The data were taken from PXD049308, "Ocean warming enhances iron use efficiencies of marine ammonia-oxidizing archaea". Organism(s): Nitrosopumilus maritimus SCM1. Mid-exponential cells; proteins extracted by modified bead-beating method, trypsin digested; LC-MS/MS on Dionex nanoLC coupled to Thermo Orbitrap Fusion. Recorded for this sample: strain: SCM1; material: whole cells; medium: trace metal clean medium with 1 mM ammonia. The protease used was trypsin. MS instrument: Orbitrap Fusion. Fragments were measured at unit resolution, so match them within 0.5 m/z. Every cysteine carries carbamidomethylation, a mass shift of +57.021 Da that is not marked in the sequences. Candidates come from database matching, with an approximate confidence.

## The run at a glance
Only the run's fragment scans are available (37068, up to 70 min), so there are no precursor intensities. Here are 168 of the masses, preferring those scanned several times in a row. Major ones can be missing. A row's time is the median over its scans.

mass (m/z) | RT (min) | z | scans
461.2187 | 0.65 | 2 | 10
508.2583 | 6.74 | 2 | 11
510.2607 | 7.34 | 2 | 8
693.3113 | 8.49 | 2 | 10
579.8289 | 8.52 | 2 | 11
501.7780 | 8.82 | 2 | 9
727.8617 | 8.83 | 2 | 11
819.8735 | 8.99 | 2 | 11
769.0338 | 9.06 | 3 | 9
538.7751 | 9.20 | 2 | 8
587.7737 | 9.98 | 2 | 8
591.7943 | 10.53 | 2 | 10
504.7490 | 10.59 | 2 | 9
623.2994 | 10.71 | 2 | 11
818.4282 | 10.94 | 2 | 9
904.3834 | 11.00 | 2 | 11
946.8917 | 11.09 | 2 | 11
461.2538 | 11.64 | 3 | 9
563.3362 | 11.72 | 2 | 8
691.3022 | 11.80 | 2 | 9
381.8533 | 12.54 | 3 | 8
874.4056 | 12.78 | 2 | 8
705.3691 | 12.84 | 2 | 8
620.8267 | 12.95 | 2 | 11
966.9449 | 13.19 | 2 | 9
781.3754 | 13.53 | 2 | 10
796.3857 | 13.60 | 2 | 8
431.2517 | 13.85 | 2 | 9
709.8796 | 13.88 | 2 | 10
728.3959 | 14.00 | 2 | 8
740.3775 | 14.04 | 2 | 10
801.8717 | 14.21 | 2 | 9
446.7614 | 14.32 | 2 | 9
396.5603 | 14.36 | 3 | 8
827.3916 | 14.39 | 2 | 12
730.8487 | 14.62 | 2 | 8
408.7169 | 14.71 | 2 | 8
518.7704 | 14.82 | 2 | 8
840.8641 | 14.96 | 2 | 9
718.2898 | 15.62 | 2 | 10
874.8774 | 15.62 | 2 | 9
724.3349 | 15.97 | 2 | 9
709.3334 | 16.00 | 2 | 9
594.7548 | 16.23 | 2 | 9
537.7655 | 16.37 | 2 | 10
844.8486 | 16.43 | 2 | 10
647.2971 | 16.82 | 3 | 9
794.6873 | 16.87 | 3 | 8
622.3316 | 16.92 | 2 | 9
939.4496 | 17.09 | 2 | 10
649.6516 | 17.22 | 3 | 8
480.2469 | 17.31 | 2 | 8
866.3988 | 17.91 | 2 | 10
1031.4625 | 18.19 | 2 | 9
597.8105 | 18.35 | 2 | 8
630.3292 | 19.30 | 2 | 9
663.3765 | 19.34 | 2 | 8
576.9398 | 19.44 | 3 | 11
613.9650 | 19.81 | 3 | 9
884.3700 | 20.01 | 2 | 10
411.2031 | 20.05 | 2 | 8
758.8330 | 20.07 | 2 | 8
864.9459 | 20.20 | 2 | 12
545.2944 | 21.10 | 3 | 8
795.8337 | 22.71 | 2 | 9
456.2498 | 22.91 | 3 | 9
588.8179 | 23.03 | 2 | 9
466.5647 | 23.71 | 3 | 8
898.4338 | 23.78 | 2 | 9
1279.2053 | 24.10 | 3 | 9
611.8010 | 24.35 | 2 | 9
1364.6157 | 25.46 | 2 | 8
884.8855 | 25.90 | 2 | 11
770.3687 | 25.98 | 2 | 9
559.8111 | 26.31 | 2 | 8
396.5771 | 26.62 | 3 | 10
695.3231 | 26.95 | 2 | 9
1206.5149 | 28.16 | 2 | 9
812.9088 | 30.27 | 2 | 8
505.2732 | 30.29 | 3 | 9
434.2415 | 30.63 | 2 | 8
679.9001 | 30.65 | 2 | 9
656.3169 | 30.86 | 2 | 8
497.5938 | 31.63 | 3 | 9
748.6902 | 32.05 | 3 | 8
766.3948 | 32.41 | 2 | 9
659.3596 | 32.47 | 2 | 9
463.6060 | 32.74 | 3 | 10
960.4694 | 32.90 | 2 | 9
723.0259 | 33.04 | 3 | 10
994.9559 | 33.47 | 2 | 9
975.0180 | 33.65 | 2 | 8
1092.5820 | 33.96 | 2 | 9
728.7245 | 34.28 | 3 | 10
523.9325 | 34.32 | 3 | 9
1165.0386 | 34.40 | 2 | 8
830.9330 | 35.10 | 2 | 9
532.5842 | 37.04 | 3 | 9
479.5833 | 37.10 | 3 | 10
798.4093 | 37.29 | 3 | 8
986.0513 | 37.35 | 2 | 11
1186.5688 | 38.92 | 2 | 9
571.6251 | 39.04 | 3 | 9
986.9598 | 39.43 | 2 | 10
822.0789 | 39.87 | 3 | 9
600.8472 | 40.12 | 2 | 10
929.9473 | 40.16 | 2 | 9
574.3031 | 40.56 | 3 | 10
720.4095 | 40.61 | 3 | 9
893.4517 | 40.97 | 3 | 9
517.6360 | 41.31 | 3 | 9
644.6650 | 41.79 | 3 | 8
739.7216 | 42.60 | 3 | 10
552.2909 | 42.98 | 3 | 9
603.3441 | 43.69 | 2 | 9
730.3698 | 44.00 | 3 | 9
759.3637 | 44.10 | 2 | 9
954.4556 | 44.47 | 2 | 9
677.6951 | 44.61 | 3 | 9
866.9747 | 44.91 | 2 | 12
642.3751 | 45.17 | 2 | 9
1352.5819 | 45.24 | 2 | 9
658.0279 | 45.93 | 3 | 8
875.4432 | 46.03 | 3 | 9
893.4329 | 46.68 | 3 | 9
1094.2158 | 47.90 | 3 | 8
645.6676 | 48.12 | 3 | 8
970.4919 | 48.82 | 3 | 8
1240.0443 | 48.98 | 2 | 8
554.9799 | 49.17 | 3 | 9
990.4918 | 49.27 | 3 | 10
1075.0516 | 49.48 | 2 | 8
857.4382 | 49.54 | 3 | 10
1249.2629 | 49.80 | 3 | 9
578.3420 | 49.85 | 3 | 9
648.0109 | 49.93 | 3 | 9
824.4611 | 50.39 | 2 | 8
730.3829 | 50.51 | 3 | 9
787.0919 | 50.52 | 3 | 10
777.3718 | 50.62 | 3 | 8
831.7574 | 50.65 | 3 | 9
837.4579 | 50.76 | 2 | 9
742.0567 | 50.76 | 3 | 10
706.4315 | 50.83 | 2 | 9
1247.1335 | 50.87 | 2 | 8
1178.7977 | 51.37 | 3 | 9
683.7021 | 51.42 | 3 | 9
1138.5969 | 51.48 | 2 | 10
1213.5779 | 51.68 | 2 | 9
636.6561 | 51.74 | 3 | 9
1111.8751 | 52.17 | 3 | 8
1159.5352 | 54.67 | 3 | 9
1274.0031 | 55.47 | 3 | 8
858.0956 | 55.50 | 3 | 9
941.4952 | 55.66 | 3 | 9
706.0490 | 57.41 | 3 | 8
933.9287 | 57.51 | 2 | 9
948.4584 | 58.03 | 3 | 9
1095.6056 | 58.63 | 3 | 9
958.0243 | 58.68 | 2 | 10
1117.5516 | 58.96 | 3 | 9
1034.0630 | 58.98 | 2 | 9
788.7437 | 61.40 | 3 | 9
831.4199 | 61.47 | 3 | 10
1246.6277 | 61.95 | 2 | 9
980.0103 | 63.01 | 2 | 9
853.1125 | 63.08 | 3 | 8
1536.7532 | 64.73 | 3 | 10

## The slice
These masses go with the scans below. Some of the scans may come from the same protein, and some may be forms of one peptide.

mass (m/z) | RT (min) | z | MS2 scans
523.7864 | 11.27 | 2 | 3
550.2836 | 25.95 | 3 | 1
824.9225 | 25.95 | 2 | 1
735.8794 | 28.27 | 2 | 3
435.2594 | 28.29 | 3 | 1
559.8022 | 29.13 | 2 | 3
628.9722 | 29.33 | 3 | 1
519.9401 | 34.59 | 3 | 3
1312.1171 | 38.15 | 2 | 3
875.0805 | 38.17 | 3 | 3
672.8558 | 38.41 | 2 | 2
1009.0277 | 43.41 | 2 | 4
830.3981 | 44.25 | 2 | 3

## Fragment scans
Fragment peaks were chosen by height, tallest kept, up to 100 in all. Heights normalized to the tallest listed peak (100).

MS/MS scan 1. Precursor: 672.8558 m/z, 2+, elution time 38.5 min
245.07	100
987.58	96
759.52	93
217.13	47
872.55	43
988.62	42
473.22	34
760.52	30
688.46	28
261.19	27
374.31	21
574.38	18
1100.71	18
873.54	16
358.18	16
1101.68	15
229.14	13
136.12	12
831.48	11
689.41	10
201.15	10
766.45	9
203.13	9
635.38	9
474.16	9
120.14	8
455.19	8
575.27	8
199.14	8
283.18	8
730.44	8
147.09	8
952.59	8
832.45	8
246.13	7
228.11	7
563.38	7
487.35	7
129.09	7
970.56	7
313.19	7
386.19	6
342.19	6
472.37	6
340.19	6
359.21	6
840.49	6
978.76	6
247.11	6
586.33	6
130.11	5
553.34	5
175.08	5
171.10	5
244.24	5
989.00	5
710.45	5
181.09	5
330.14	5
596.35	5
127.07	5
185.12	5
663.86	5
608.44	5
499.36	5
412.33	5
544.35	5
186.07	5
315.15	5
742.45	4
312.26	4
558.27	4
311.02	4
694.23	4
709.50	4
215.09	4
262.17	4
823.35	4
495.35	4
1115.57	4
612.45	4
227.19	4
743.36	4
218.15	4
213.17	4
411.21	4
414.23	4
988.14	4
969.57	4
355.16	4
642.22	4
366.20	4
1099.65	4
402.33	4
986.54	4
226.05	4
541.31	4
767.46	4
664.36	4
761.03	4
Potential peptides:
1. DEIDIANSLLGGK (prob. 99%)
Protein: Anhydromevalonate phosphate decarboxylase (Nmar_1597, A9A615)
Fragment annotation:
mz,ion
129.09,y1-H2O
147.09,y1
217.13,a2
227.19,b2-H2O
245.07,b2
261.19,y3
330.14,a3
340.19,b3-H2O
358.18,b3
374.31,y4
455.19,b4-H2O
473.22,b4
474.16,b4 M+1
487.35,y5
558.27,a5
574.38,y6
575.27,y6 M+1
586.33,b5
688.46,y7
689.41,y7 M+1
742.45,y8-NH3
759.52,y8
760.52,y8 M+1
840.49,b8-H2O
872.55,y9
873.54,y9 M+1
969.57,y10-H2O
970.56,y10-NH3
987.58,y10
1100.71,y11
1101.68,y11 M+1

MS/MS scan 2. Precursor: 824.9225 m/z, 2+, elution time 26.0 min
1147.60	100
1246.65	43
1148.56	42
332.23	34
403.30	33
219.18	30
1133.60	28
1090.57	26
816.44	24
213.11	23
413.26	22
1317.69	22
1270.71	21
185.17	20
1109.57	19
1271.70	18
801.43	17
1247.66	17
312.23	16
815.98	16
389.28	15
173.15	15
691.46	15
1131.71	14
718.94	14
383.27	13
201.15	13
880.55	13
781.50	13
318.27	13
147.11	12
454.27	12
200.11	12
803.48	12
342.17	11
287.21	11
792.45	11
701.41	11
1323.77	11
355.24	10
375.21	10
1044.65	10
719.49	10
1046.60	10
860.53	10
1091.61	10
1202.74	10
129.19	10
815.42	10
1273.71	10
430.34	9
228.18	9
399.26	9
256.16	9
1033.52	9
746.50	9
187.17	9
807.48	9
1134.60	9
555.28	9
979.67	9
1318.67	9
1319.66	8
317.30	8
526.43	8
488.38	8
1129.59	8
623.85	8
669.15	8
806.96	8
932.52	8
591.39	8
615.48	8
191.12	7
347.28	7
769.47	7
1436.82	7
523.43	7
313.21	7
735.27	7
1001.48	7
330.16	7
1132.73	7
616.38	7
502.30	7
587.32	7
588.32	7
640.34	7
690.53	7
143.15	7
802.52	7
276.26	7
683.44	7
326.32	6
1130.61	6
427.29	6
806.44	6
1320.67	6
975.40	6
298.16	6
Potential peptides:
1. FALAVGGTEYNIHEK (prob. 99%)
Protein: Anhydromevalonate phosphate decarboxylase (Nmar_1597, A9A615)
Fragment annotation:
mz,ion
129.19,y1-H2O
147.11,y1
191.12,a2
201.15,b2-H2O
219.18,b2
276.26,y2
332.23,b3
375.21,a4
403.30,b4
413.26,y3
502.30,b5
526.43,y4
616.38,b7
623.85,y11²⁺
640.34,y5
803.48,y6
815.98,parent-H2O²⁺
932.52,y7
1033.52,y8
1090.57,y9
1091.61,y9 M+1
1129.59,y10-H2O
1147.60,y10
1148.56,y10 M+1
1246.65,y11
1247.66,y11 M+1
1317.69,y12
1318.67,y12 M+1

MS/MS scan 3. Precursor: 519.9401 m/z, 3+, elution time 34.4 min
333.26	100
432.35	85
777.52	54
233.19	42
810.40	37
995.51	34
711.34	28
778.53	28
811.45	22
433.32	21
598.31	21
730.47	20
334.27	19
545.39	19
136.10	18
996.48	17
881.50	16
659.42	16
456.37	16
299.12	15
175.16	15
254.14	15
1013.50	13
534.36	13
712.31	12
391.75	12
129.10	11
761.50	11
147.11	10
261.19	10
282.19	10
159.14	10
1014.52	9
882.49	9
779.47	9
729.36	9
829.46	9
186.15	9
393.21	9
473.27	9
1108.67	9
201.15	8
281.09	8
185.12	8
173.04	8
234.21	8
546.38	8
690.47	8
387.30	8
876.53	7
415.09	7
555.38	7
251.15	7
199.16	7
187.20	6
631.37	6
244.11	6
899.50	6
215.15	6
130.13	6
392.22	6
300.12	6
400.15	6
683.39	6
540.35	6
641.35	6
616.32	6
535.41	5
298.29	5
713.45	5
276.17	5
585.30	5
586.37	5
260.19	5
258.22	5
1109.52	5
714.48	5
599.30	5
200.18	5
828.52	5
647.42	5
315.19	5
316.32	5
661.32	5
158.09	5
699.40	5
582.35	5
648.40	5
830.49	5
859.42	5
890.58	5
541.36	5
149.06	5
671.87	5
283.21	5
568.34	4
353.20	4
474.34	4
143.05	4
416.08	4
Potential peptides:
1. ESDFHLVANLVGTR (prob. 99%)
Protein: Anhydromevalonate phosphate decarboxylase (Nmar_1597, A9A615)
Fragment annotation:
mz,ion
175.16,y1
199.16,b2-H2O
258.22,y2-H2O
276.17,y2
315.19,y3-H2O
333.26,y3
432.35,y4
433.32,y4 M+1
540.35,y10²⁺
545.39,y5
546.38,y5 M+1
598.31,b5-H2O
599.30,b5-H2O M+1
616.32,b5
659.42,y6
711.34,b6-H2O
712.31,b6-H2O M+1
729.36,b6
730.47,y7
810.40,b7-H2O
811.45,b7-H2O M+1
828.52,b7
829.46,y8
830.49,y8 M+1
881.50,b8-H2O
882.49,b8-H2O M+1
899.50,b8
995.51,b9-H2O
996.48,b9-H2O M+1
1013.50,b9
1014.52,b9 M+1

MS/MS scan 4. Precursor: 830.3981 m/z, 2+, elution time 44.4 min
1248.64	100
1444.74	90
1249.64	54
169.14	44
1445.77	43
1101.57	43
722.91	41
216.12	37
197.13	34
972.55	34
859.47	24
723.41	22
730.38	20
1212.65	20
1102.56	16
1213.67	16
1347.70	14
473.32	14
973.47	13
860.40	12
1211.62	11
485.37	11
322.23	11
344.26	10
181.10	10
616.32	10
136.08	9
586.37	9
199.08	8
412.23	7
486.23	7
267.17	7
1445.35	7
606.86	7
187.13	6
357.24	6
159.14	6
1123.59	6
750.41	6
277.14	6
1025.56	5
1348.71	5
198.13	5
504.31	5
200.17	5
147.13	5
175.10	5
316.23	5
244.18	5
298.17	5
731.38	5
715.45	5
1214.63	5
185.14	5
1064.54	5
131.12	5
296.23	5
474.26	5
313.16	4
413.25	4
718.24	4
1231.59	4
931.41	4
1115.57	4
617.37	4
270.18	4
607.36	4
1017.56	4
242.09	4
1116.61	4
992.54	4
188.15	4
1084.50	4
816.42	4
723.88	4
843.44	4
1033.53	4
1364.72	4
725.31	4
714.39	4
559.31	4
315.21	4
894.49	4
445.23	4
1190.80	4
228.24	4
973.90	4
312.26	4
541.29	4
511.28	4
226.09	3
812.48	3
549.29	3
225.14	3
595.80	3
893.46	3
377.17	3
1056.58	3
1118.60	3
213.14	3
Potential peptides:
1. SQPVFELENMYFR (prob. 99%)
Protein: Anhydromevalonate phosphate decarboxylase (Nmar_1597, A9A615)
Fragment annotation:
mz,ion
136.08,imm(Y)
175.10,y1
199.08,b2-NH3
216.12,b2
296.23,b3-NH3
313.16,b3
322.23,y2
412.23,b4
485.37,y3
541.29,b5-H2O
559.31,b5
616.32,y4
617.37,y4 M+1
722.91,y11²⁺
730.38,y5
731.38,y5 M+1
859.47,y6
860.40,y6 M+1
972.55,y7
973.47,y7 M+1
1084.50,y8-NH3
1101.57,y8
1102.56,y8 M+1
1231.59,y9-NH3
1248.64,y9
1249.64,y9 M+1
1347.70,y10
1348.71,y10 M+1
1444.74,y11

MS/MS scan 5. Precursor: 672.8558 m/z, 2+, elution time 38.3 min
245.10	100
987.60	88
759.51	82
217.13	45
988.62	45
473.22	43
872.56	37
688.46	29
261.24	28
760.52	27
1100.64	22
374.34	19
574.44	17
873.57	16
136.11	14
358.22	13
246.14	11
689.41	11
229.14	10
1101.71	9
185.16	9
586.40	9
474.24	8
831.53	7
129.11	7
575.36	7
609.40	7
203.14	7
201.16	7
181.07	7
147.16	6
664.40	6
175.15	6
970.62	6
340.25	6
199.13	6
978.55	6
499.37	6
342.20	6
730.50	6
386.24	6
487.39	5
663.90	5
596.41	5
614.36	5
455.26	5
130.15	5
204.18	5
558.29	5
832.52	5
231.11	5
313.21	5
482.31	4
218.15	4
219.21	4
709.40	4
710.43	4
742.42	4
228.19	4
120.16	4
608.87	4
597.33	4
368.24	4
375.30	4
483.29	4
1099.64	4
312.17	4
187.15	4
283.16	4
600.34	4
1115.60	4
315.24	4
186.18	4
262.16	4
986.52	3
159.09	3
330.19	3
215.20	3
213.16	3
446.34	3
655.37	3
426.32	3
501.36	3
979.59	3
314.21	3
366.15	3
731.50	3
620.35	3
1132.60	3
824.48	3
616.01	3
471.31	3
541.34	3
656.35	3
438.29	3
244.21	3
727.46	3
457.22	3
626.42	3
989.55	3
Same precursor as scan 1 and at about the same time. Recurring here: scan 1's y4, y5, y6, y7, y8, y9, y10 and y11.
Potential peptides:
1. DEIDIANSLLGGK (prob. 99%)
Protein: Anhydromevalonate phosphate decarboxylase (Nmar_1597, A9A615)
Fragment annotation:
mz,ion
129.11,y1-H2O
147.16,y1
187.15,y2-NH3
204.18,y2
217.13,a2
244.21,y3-NH3
245.10,b2
261.24,y3
330.19,a3
340.25,b3-H2O
358.22,b3
374.34,y4
375.30,y4 M+1
455.26,b4-H2O
473.22,b4
474.24,b4 M+1
487.39,y5
558.29,a5
574.44,y6
575.36,y6 M+1
586.40,b5
688.46,y7
689.41,y7 M+1
742.42,y8-NH3
759.51,y8
760.52,y8 M+1
872.56,y9
873.57,y9 M+1
970.62,y10-NH3
987.60,y10
988.62,y10 M+1
1100.64,y11
1101.71,y11 M+1

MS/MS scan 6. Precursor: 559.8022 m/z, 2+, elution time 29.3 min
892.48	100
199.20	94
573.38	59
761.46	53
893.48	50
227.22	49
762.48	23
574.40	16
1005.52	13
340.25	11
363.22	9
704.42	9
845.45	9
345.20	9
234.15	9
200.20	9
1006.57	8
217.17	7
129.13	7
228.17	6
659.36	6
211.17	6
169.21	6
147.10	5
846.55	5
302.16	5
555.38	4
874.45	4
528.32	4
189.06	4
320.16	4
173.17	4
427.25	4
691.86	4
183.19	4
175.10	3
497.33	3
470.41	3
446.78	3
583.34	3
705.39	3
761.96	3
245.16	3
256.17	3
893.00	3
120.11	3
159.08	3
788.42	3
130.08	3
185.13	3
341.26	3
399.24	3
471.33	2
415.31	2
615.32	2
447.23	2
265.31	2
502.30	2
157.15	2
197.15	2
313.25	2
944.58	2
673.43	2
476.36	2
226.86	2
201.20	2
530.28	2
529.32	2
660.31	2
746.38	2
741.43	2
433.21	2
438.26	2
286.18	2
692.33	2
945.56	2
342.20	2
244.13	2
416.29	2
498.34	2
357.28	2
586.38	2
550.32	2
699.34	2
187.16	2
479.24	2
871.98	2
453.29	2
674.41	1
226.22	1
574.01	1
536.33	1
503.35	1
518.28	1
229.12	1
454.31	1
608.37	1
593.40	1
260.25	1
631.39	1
Potential peptides:
1. LLMGMPIESK (prob. 99%)
Protein: Anhydromevalonate phosphate decarboxylase (Nmar_1597, A9A615)
Fragment annotation:
mz,ion
129.13,y1-H2O
147.10,y1
199.20,a2
217.17,y2-NH3
227.22,b2
234.15,y2
340.25,b3-H2O
345.20,y3-H2O
363.22,y3
415.31,b4
446.78,y8²⁺
476.36,y4
528.32,b5-H2O
555.38,y5-H2O
573.38,y5
704.42,y6
705.39,y6 M+1
761.46,y7
874.45,y8-H2O
892.48,y8
944.58,a9
1005.52,y9
1006.57,y9 M+1

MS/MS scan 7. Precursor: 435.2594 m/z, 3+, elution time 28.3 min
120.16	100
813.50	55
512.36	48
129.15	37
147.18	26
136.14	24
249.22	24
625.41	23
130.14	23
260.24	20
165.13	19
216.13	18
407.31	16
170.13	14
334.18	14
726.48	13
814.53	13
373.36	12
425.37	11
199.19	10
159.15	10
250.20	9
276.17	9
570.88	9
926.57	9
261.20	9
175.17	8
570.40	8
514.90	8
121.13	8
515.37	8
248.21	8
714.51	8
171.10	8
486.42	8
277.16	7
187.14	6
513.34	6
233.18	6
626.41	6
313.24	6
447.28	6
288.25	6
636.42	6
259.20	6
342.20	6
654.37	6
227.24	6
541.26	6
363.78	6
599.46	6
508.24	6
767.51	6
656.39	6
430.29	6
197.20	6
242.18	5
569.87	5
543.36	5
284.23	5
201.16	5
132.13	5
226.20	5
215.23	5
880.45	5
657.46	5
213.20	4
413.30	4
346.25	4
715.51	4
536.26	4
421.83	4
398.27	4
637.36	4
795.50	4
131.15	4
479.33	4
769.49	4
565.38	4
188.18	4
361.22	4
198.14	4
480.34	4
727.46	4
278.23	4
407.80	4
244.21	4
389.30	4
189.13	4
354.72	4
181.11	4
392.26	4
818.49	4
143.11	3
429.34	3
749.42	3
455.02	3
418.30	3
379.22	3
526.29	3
Potential peptides:
1. FQADKDLIILK (prob. 99%)
Protein: Anhydromevalonate phosphate decarboxylase (Nmar_1597, A9A615)
Fragment annotation:
mz,ion
120.16,imm(F)
129.15,y1-H2O
147.18,y1
248.21,a2
260.24,y2
276.17,b2
373.36,y3
486.42,y4
514.90,y9²⁺
599.46,y5
714.51,y6
715.51,y6 M+1
818.49,b7

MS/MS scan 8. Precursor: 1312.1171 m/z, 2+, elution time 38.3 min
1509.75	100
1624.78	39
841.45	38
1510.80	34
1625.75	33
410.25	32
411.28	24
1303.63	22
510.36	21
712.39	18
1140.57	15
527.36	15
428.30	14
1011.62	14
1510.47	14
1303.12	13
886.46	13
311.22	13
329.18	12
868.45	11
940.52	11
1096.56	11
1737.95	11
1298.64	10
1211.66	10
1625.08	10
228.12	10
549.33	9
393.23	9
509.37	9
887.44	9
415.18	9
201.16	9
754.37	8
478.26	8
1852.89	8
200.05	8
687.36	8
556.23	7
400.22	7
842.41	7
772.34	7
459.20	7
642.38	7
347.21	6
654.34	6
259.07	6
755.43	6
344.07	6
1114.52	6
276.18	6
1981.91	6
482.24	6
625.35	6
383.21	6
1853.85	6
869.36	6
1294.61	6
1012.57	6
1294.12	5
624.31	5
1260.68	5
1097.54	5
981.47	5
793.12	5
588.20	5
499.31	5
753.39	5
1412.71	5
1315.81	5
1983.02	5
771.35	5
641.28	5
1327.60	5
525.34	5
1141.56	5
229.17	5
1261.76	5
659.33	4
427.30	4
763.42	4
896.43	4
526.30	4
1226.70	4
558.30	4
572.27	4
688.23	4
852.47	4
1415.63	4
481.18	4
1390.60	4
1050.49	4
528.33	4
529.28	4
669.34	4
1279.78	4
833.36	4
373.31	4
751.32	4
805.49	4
Potential peptides:
1. QVTVVDEDIDPNSAEAVEYAMATR (prob. 99%)
Protein: Anhydromevalonate phosphate decarboxylase (Nmar_1597, A9A615)
Fragment annotation:
mz,ion
228.12,b2
276.18,y2
311.22,b3-H2O
329.18,b3
347.21,y3
400.22,a4
410.25,b4-H2O
428.30,b4
478.26,y4
499.31,a5
509.37,b5-H2O
510.36,b5-NH3
527.36,b5
528.33,b5 M+1
549.33,y5
624.31,b6-H2O
625.35,b6-NH3
642.38,b6
712.39,y6
753.39,b7-H2O
754.37,b7-NH3
771.35,b7
841.45,y7
842.41,y7 M+1
868.45,b8-H2O
886.46,b8
887.44,b8 M+1
940.52,y8
981.47,b9-H2O
1011.62,y9
1012.57,y9 M+1
1096.56,b10-H2O
1114.52,b10
1140.57,y10
1141.56,y10 M+1
1211.66,y11 or b11
1298.64,y12
1303.12,parent-H2O²⁺
1509.75,y14
1624.78,y15
1737.95,y16
1852.89,y17
1853.85,y17 M+1
1981.91,y18
1983.02,y18 M+1

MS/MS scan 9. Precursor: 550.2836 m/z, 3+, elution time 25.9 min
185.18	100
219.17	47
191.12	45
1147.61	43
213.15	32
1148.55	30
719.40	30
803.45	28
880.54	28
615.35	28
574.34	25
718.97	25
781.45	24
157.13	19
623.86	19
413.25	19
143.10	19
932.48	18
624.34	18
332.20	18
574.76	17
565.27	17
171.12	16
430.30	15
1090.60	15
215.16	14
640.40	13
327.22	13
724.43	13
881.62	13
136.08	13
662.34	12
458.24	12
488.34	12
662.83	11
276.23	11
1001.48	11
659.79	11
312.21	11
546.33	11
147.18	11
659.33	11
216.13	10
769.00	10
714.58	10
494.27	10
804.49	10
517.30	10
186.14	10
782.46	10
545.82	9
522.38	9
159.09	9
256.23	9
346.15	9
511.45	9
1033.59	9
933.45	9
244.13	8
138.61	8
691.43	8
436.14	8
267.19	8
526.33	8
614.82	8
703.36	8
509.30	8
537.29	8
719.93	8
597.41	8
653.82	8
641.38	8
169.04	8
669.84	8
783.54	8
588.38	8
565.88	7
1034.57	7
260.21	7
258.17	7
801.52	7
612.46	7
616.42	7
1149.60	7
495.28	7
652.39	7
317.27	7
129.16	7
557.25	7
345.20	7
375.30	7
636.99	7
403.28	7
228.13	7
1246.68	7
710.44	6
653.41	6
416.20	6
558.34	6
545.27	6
Same neutral mass as scan 2, at another charge and at about the same time. The peaks in common include scan 2's y5, y6, y7, y8, y9, y10, y11 and y11²⁺.
Potential peptides:
1. FALAVGGTEYNIHEK (prob. 99%)
Protein: Anhydromevalonate phosphate decarboxylase (Nmar_1597, A9A615)
Fragment annotation:
mz,ion
129.16,y1-H2O
136.08,imm(Y)
138.61,y2²⁺
147.18,y1
191.12,a2
219.17,b2
258.17,y2-H2O
276.23,y2
332.20,b3
375.30,a4
403.28,b4
413.25,y3
509.30,y4-NH3
517.30,y8²⁺
526.33,y4
545.82,y9²⁺
574.34,y10²⁺
616.42,b7
623.86,y11²⁺
640.40,y5
659.33,y12²⁺
803.45,y6
804.49,y6 M+1
932.48,y7
933.45,y7 M+1
1033.59,y8
1090.60,y9
1147.61,y10
1148.55,y10 M+1
1246.68,y11

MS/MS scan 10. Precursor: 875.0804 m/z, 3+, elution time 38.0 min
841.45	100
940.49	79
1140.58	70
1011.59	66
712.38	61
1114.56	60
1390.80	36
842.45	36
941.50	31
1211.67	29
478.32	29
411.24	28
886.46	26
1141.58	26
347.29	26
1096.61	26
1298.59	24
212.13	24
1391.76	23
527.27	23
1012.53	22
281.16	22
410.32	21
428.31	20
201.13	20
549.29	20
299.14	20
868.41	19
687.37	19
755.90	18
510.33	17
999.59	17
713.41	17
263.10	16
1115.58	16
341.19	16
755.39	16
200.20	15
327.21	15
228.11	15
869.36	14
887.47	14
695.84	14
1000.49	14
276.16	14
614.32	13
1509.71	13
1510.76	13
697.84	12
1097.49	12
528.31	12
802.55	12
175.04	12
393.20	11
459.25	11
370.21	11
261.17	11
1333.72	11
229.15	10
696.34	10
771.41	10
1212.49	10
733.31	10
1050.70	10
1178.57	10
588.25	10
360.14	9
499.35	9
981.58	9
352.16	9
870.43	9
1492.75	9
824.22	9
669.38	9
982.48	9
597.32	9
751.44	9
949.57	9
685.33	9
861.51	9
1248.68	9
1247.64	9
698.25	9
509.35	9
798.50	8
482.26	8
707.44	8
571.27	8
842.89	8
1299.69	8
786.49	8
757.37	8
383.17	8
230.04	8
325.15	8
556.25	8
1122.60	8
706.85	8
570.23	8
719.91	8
Same neutral mass as scan 8, at another charge and at about the same time. Recurring here: that scan's y5, y6, y7, y8, y9, y10, y12 and y14.
Potential peptides:
1. QVTVVDEDIDPNSAEAVEYAMATR (prob. 99%)
Protein: Anhydromevalonate phosphate decarboxylase (Nmar_1597, A9A615)
Fragment annotation:
mz,ion
175.04,y1
200.20,a2
228.11,b2
276.16,y2
347.29,y3
410.32,b4-H2O
411.24,b4-NH3
428.31,b4
478.32,y4
499.35,a5
509.35,b5-H2O
510.33,b5-NH3
527.27,b5
549.29,y5
697.84,b13-H2O²⁺ or y13-H2O²⁺
712.38,y6
713.41,y6 M+1
755.39,y14²⁺
771.41,b7
841.45,y7
868.41,b8-H2O
886.46,b8
887.47,b8 M+1
940.49,y8
941.50,y8 M+1
981.58,b9-H2O
999.59,b9
1011.59,y9
1012.53,y9 M+1
1096.61,b10-H2O
1097.49,b10-H2O M+1
1114.56,b10
1115.58,b10 M+1
1122.60,y10-H2O
1140.58,y10
1141.58,y10 M+1
1211.67,y11 or b11
1298.59,y12
1299.69,y12 M+1
1492.75,y14-NH3
1509.71,y14
1510.76,y14 M+1

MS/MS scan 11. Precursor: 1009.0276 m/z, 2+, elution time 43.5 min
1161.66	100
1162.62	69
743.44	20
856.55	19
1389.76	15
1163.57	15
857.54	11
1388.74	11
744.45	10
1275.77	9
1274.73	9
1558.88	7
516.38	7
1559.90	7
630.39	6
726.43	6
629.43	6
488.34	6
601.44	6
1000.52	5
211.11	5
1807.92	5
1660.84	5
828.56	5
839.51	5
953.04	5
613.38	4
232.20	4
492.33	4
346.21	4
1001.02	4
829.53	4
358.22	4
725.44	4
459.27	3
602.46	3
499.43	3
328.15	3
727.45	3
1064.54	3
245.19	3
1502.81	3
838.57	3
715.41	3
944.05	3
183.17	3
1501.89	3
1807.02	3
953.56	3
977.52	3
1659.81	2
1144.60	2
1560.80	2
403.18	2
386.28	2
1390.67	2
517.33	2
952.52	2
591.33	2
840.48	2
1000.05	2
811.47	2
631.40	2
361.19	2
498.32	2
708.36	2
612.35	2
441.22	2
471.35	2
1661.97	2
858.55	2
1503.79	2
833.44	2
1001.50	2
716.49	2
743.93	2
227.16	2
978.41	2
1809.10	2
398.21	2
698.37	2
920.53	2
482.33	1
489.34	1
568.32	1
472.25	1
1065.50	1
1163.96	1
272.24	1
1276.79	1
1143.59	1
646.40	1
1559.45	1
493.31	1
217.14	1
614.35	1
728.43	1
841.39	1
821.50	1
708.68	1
Potential peptides:
1. LPFTGLNIPSGSEIVMEGR (prob. 99%)
Protein: Anhydromevalonate phosphate decarboxylase (Nmar_1597, A9A615)
Fragment annotation:
mz,ion
183.17,a2
211.11,b2
232.20,y2
358.22,b3
459.27,b4
488.34,a5
492.33,y4
493.31,y4 M+1
516.38,b5
517.33,b5 M+1
591.33,y5
601.44,a6
629.43,b6
715.41,a7
725.44,b7-H2O
726.43,b7-NH3
727.45,b7-NH3 M+1
743.44,b7
828.56,a8
833.44,y7
838.57,b8-H2O
839.51,b8-NH3
840.48,b8-NH3 M+1
856.55,b8
857.54,b8 M+1
920.53,y8
952.52,y18²⁺
953.56,b9
977.52,y9
978.41,y9 M+1
1064.54,y10
1065.50,y10 M+1
1144.60,y11-NH3
1161.66,y11
1162.62,y11 M+1
1274.73,y12
1388.74,y13
1501.89,y14
1502.81,y14 M+1
1558.88,y15
1659.81,y16
1807.02,y17

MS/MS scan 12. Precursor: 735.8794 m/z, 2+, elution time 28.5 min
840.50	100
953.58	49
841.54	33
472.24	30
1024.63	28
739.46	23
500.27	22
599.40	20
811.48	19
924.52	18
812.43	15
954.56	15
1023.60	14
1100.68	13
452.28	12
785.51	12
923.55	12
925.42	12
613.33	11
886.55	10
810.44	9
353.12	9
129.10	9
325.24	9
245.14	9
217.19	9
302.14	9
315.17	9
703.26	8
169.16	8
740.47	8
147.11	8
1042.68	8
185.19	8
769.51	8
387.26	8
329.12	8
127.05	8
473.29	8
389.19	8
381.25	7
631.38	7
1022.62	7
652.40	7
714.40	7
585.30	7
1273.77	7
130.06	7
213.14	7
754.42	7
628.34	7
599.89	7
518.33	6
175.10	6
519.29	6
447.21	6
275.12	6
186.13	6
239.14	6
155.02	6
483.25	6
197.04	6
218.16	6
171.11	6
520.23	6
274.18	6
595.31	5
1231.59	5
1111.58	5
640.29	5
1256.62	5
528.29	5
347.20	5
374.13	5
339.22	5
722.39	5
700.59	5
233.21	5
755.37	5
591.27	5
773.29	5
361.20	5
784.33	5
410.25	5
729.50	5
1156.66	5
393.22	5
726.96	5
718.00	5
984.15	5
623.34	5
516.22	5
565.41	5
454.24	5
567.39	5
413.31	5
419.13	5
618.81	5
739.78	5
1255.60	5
Potential peptides:
1. ESGPFITSSIAYAK (prob. 99%)
Protein: Anhydromevalonate phosphate decarboxylase (Nmar_1597, A9A615)
Fragment annotation:
mz,ion
129.10,y1-H2O
147.11,y1
217.19,b2
218.16,y2
274.18,b3
353.12,b4-H2O
381.25,y3
452.28,y4
500.27,b5-H2O
518.33,b5
565.41,y5
599.40,y11²⁺
613.33,b6-H2O
631.38,b6
652.40,y6
714.40,b7-H2O
722.39,y7-NH3
726.96,parent-H2O²⁺
739.46,y7
840.50,y8
841.54,y8 M+1
953.58,y9
954.56,y9 M+1
1100.68,y10

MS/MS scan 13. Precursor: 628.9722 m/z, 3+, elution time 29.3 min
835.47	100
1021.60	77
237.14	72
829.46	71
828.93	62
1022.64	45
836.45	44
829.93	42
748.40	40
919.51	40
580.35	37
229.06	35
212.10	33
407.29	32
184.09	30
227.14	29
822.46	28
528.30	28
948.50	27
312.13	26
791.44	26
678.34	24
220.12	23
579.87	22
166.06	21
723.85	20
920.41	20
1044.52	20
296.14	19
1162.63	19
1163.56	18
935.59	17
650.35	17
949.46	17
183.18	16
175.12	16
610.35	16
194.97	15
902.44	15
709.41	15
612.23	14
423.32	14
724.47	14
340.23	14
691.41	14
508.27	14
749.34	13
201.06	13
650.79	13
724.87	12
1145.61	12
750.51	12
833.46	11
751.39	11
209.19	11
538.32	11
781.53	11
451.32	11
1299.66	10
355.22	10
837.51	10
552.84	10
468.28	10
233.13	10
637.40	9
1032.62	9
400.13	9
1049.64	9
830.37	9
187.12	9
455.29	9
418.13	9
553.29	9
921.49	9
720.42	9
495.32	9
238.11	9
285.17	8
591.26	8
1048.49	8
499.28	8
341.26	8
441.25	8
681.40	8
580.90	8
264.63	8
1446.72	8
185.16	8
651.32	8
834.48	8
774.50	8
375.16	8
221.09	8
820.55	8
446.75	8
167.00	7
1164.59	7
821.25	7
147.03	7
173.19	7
Potential peptides:
1. NNPIFHDVLSGYSEHR (prob. 99%)
Protein: Anhydromevalonate phosphate decarboxylase (Nmar_1597, A9A615)
Fragment annotation:
mz,ion
175.12,y1
201.06,a2
212.10,b2-NH3
229.06,b2
264.63,y4²⁺
312.13,y2
375.16,y6²⁺
441.25,y3
528.30,y4
553.29,y14³⁺
591.26,y15³⁺
650.35,y11²⁺
691.41,y5
723.85,y12²⁺
748.40,y6
749.34,y6 M+1
828.93,y14²⁺
835.47,y7
836.45,y7 M+1
919.51,b8-H2O
920.41,b8-H2O M+1
948.50,y8
949.46,y8 M+1
1145.61,y10-NH3
1162.63,y10
1299.66,y11
1446.72,y12

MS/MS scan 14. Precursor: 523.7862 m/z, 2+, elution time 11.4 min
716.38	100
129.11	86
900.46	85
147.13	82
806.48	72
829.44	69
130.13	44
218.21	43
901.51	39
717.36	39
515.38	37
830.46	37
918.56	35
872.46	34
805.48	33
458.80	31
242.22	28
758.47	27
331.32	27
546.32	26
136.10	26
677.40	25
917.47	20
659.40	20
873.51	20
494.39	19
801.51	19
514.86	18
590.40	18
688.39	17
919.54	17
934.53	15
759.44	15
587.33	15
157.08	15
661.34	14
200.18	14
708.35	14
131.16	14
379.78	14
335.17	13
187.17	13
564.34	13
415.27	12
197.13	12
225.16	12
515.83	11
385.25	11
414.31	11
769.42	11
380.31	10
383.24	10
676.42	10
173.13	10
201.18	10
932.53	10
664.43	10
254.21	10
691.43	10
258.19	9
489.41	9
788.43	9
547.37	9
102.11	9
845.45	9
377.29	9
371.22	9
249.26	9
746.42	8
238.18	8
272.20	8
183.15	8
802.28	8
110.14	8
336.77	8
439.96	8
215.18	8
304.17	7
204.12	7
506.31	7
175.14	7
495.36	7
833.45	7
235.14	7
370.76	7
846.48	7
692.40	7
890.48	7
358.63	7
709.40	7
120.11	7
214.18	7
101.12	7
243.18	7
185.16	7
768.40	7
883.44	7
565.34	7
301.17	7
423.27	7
Potential peptides:
1. RPEGFELAK (prob. 99%)
Protein: Anhydromevalonate phosphate decarboxylase (Nmar_1597, A9A615)
Fragment annotation:
mz,ion
120.11,imm(F)
129.11,a1
147.13,y1
200.18,y2-H2O
218.21,y2
254.21,b2
304.17,y5²⁺
331.32,y3
383.24,b3
423.27,b4-NH3
514.86,parent-H2O²⁺
587.33,b5
664.43,y6
716.38,b6
717.36,b6 M+1
829.44,b7
830.46,b7 M+1
883.44,b8-NH3
890.48,y8
900.46,b8
901.51,b8 M+1

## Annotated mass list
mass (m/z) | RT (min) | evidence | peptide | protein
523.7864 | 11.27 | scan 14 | RPEGFELAK | Anhydromevalonate phosphate decarboxylase (A9A615)
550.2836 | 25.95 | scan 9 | FALAVGGTEYNIHEK | Anhydromevalonate phosphate decarboxylase (A9A615)
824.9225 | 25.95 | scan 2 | FALAVGGTEYNIHEK | Anhydromevalonate phosphate decarboxylase (A9A615)
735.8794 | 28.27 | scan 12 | ESGPFITSSIAYAK | Anhydromevalonate phosphate decarboxylase (A9A615)
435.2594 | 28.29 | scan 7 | FQADKDLIILK | Anhydromevalonate phosphate decarboxylase (A9A615)
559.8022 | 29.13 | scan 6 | LLMGMPIESK | Anhydromevalonate phosphate decarboxylase (A9A615)
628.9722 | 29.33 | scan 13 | NNPIFHDVLSGYSEHR | Anhydromevalonate phosphate decarboxylase (A9A615)
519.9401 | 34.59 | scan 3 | ESDFHLVANLVGTR | Anhydromevalonate phosphate decarboxylase (A9A615)
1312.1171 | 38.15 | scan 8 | QVTVVDEDIDPNSAEAVEYAMATR | Anhydromevalonate phosphate decarboxylase (A9A615)
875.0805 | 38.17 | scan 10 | QVTVVDEDIDPNSAEAVEYAMATR | Anhydromevalonate phosphate decarboxylase (A9A615)
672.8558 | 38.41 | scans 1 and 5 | DEIDIANSLLGGK | Anhydromevalonate phosphate decarboxylase (A9A615)
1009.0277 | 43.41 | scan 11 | LPFTGLNIPSGSEIVMEGR | Anhydromevalonate phosphate decarboxylase (A9A615)
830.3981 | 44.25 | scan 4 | SQPVFELENMYFR | Anhydromevalonate phosphate decarboxylase (A9A615)

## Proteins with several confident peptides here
- Scans 1, 2, 3, 4, 5, 6, 7, 8, 9, 10, 11, 12, 13 and 14: 11 peptides of Anhydromevalonate phosphate decarboxylase (Nmar_1597, A9A615). These scans cover residues 50-63, 66-80, 119-132, 203-215, 221-239, 262-300, 355-389 and 421-429 of its 443 residues.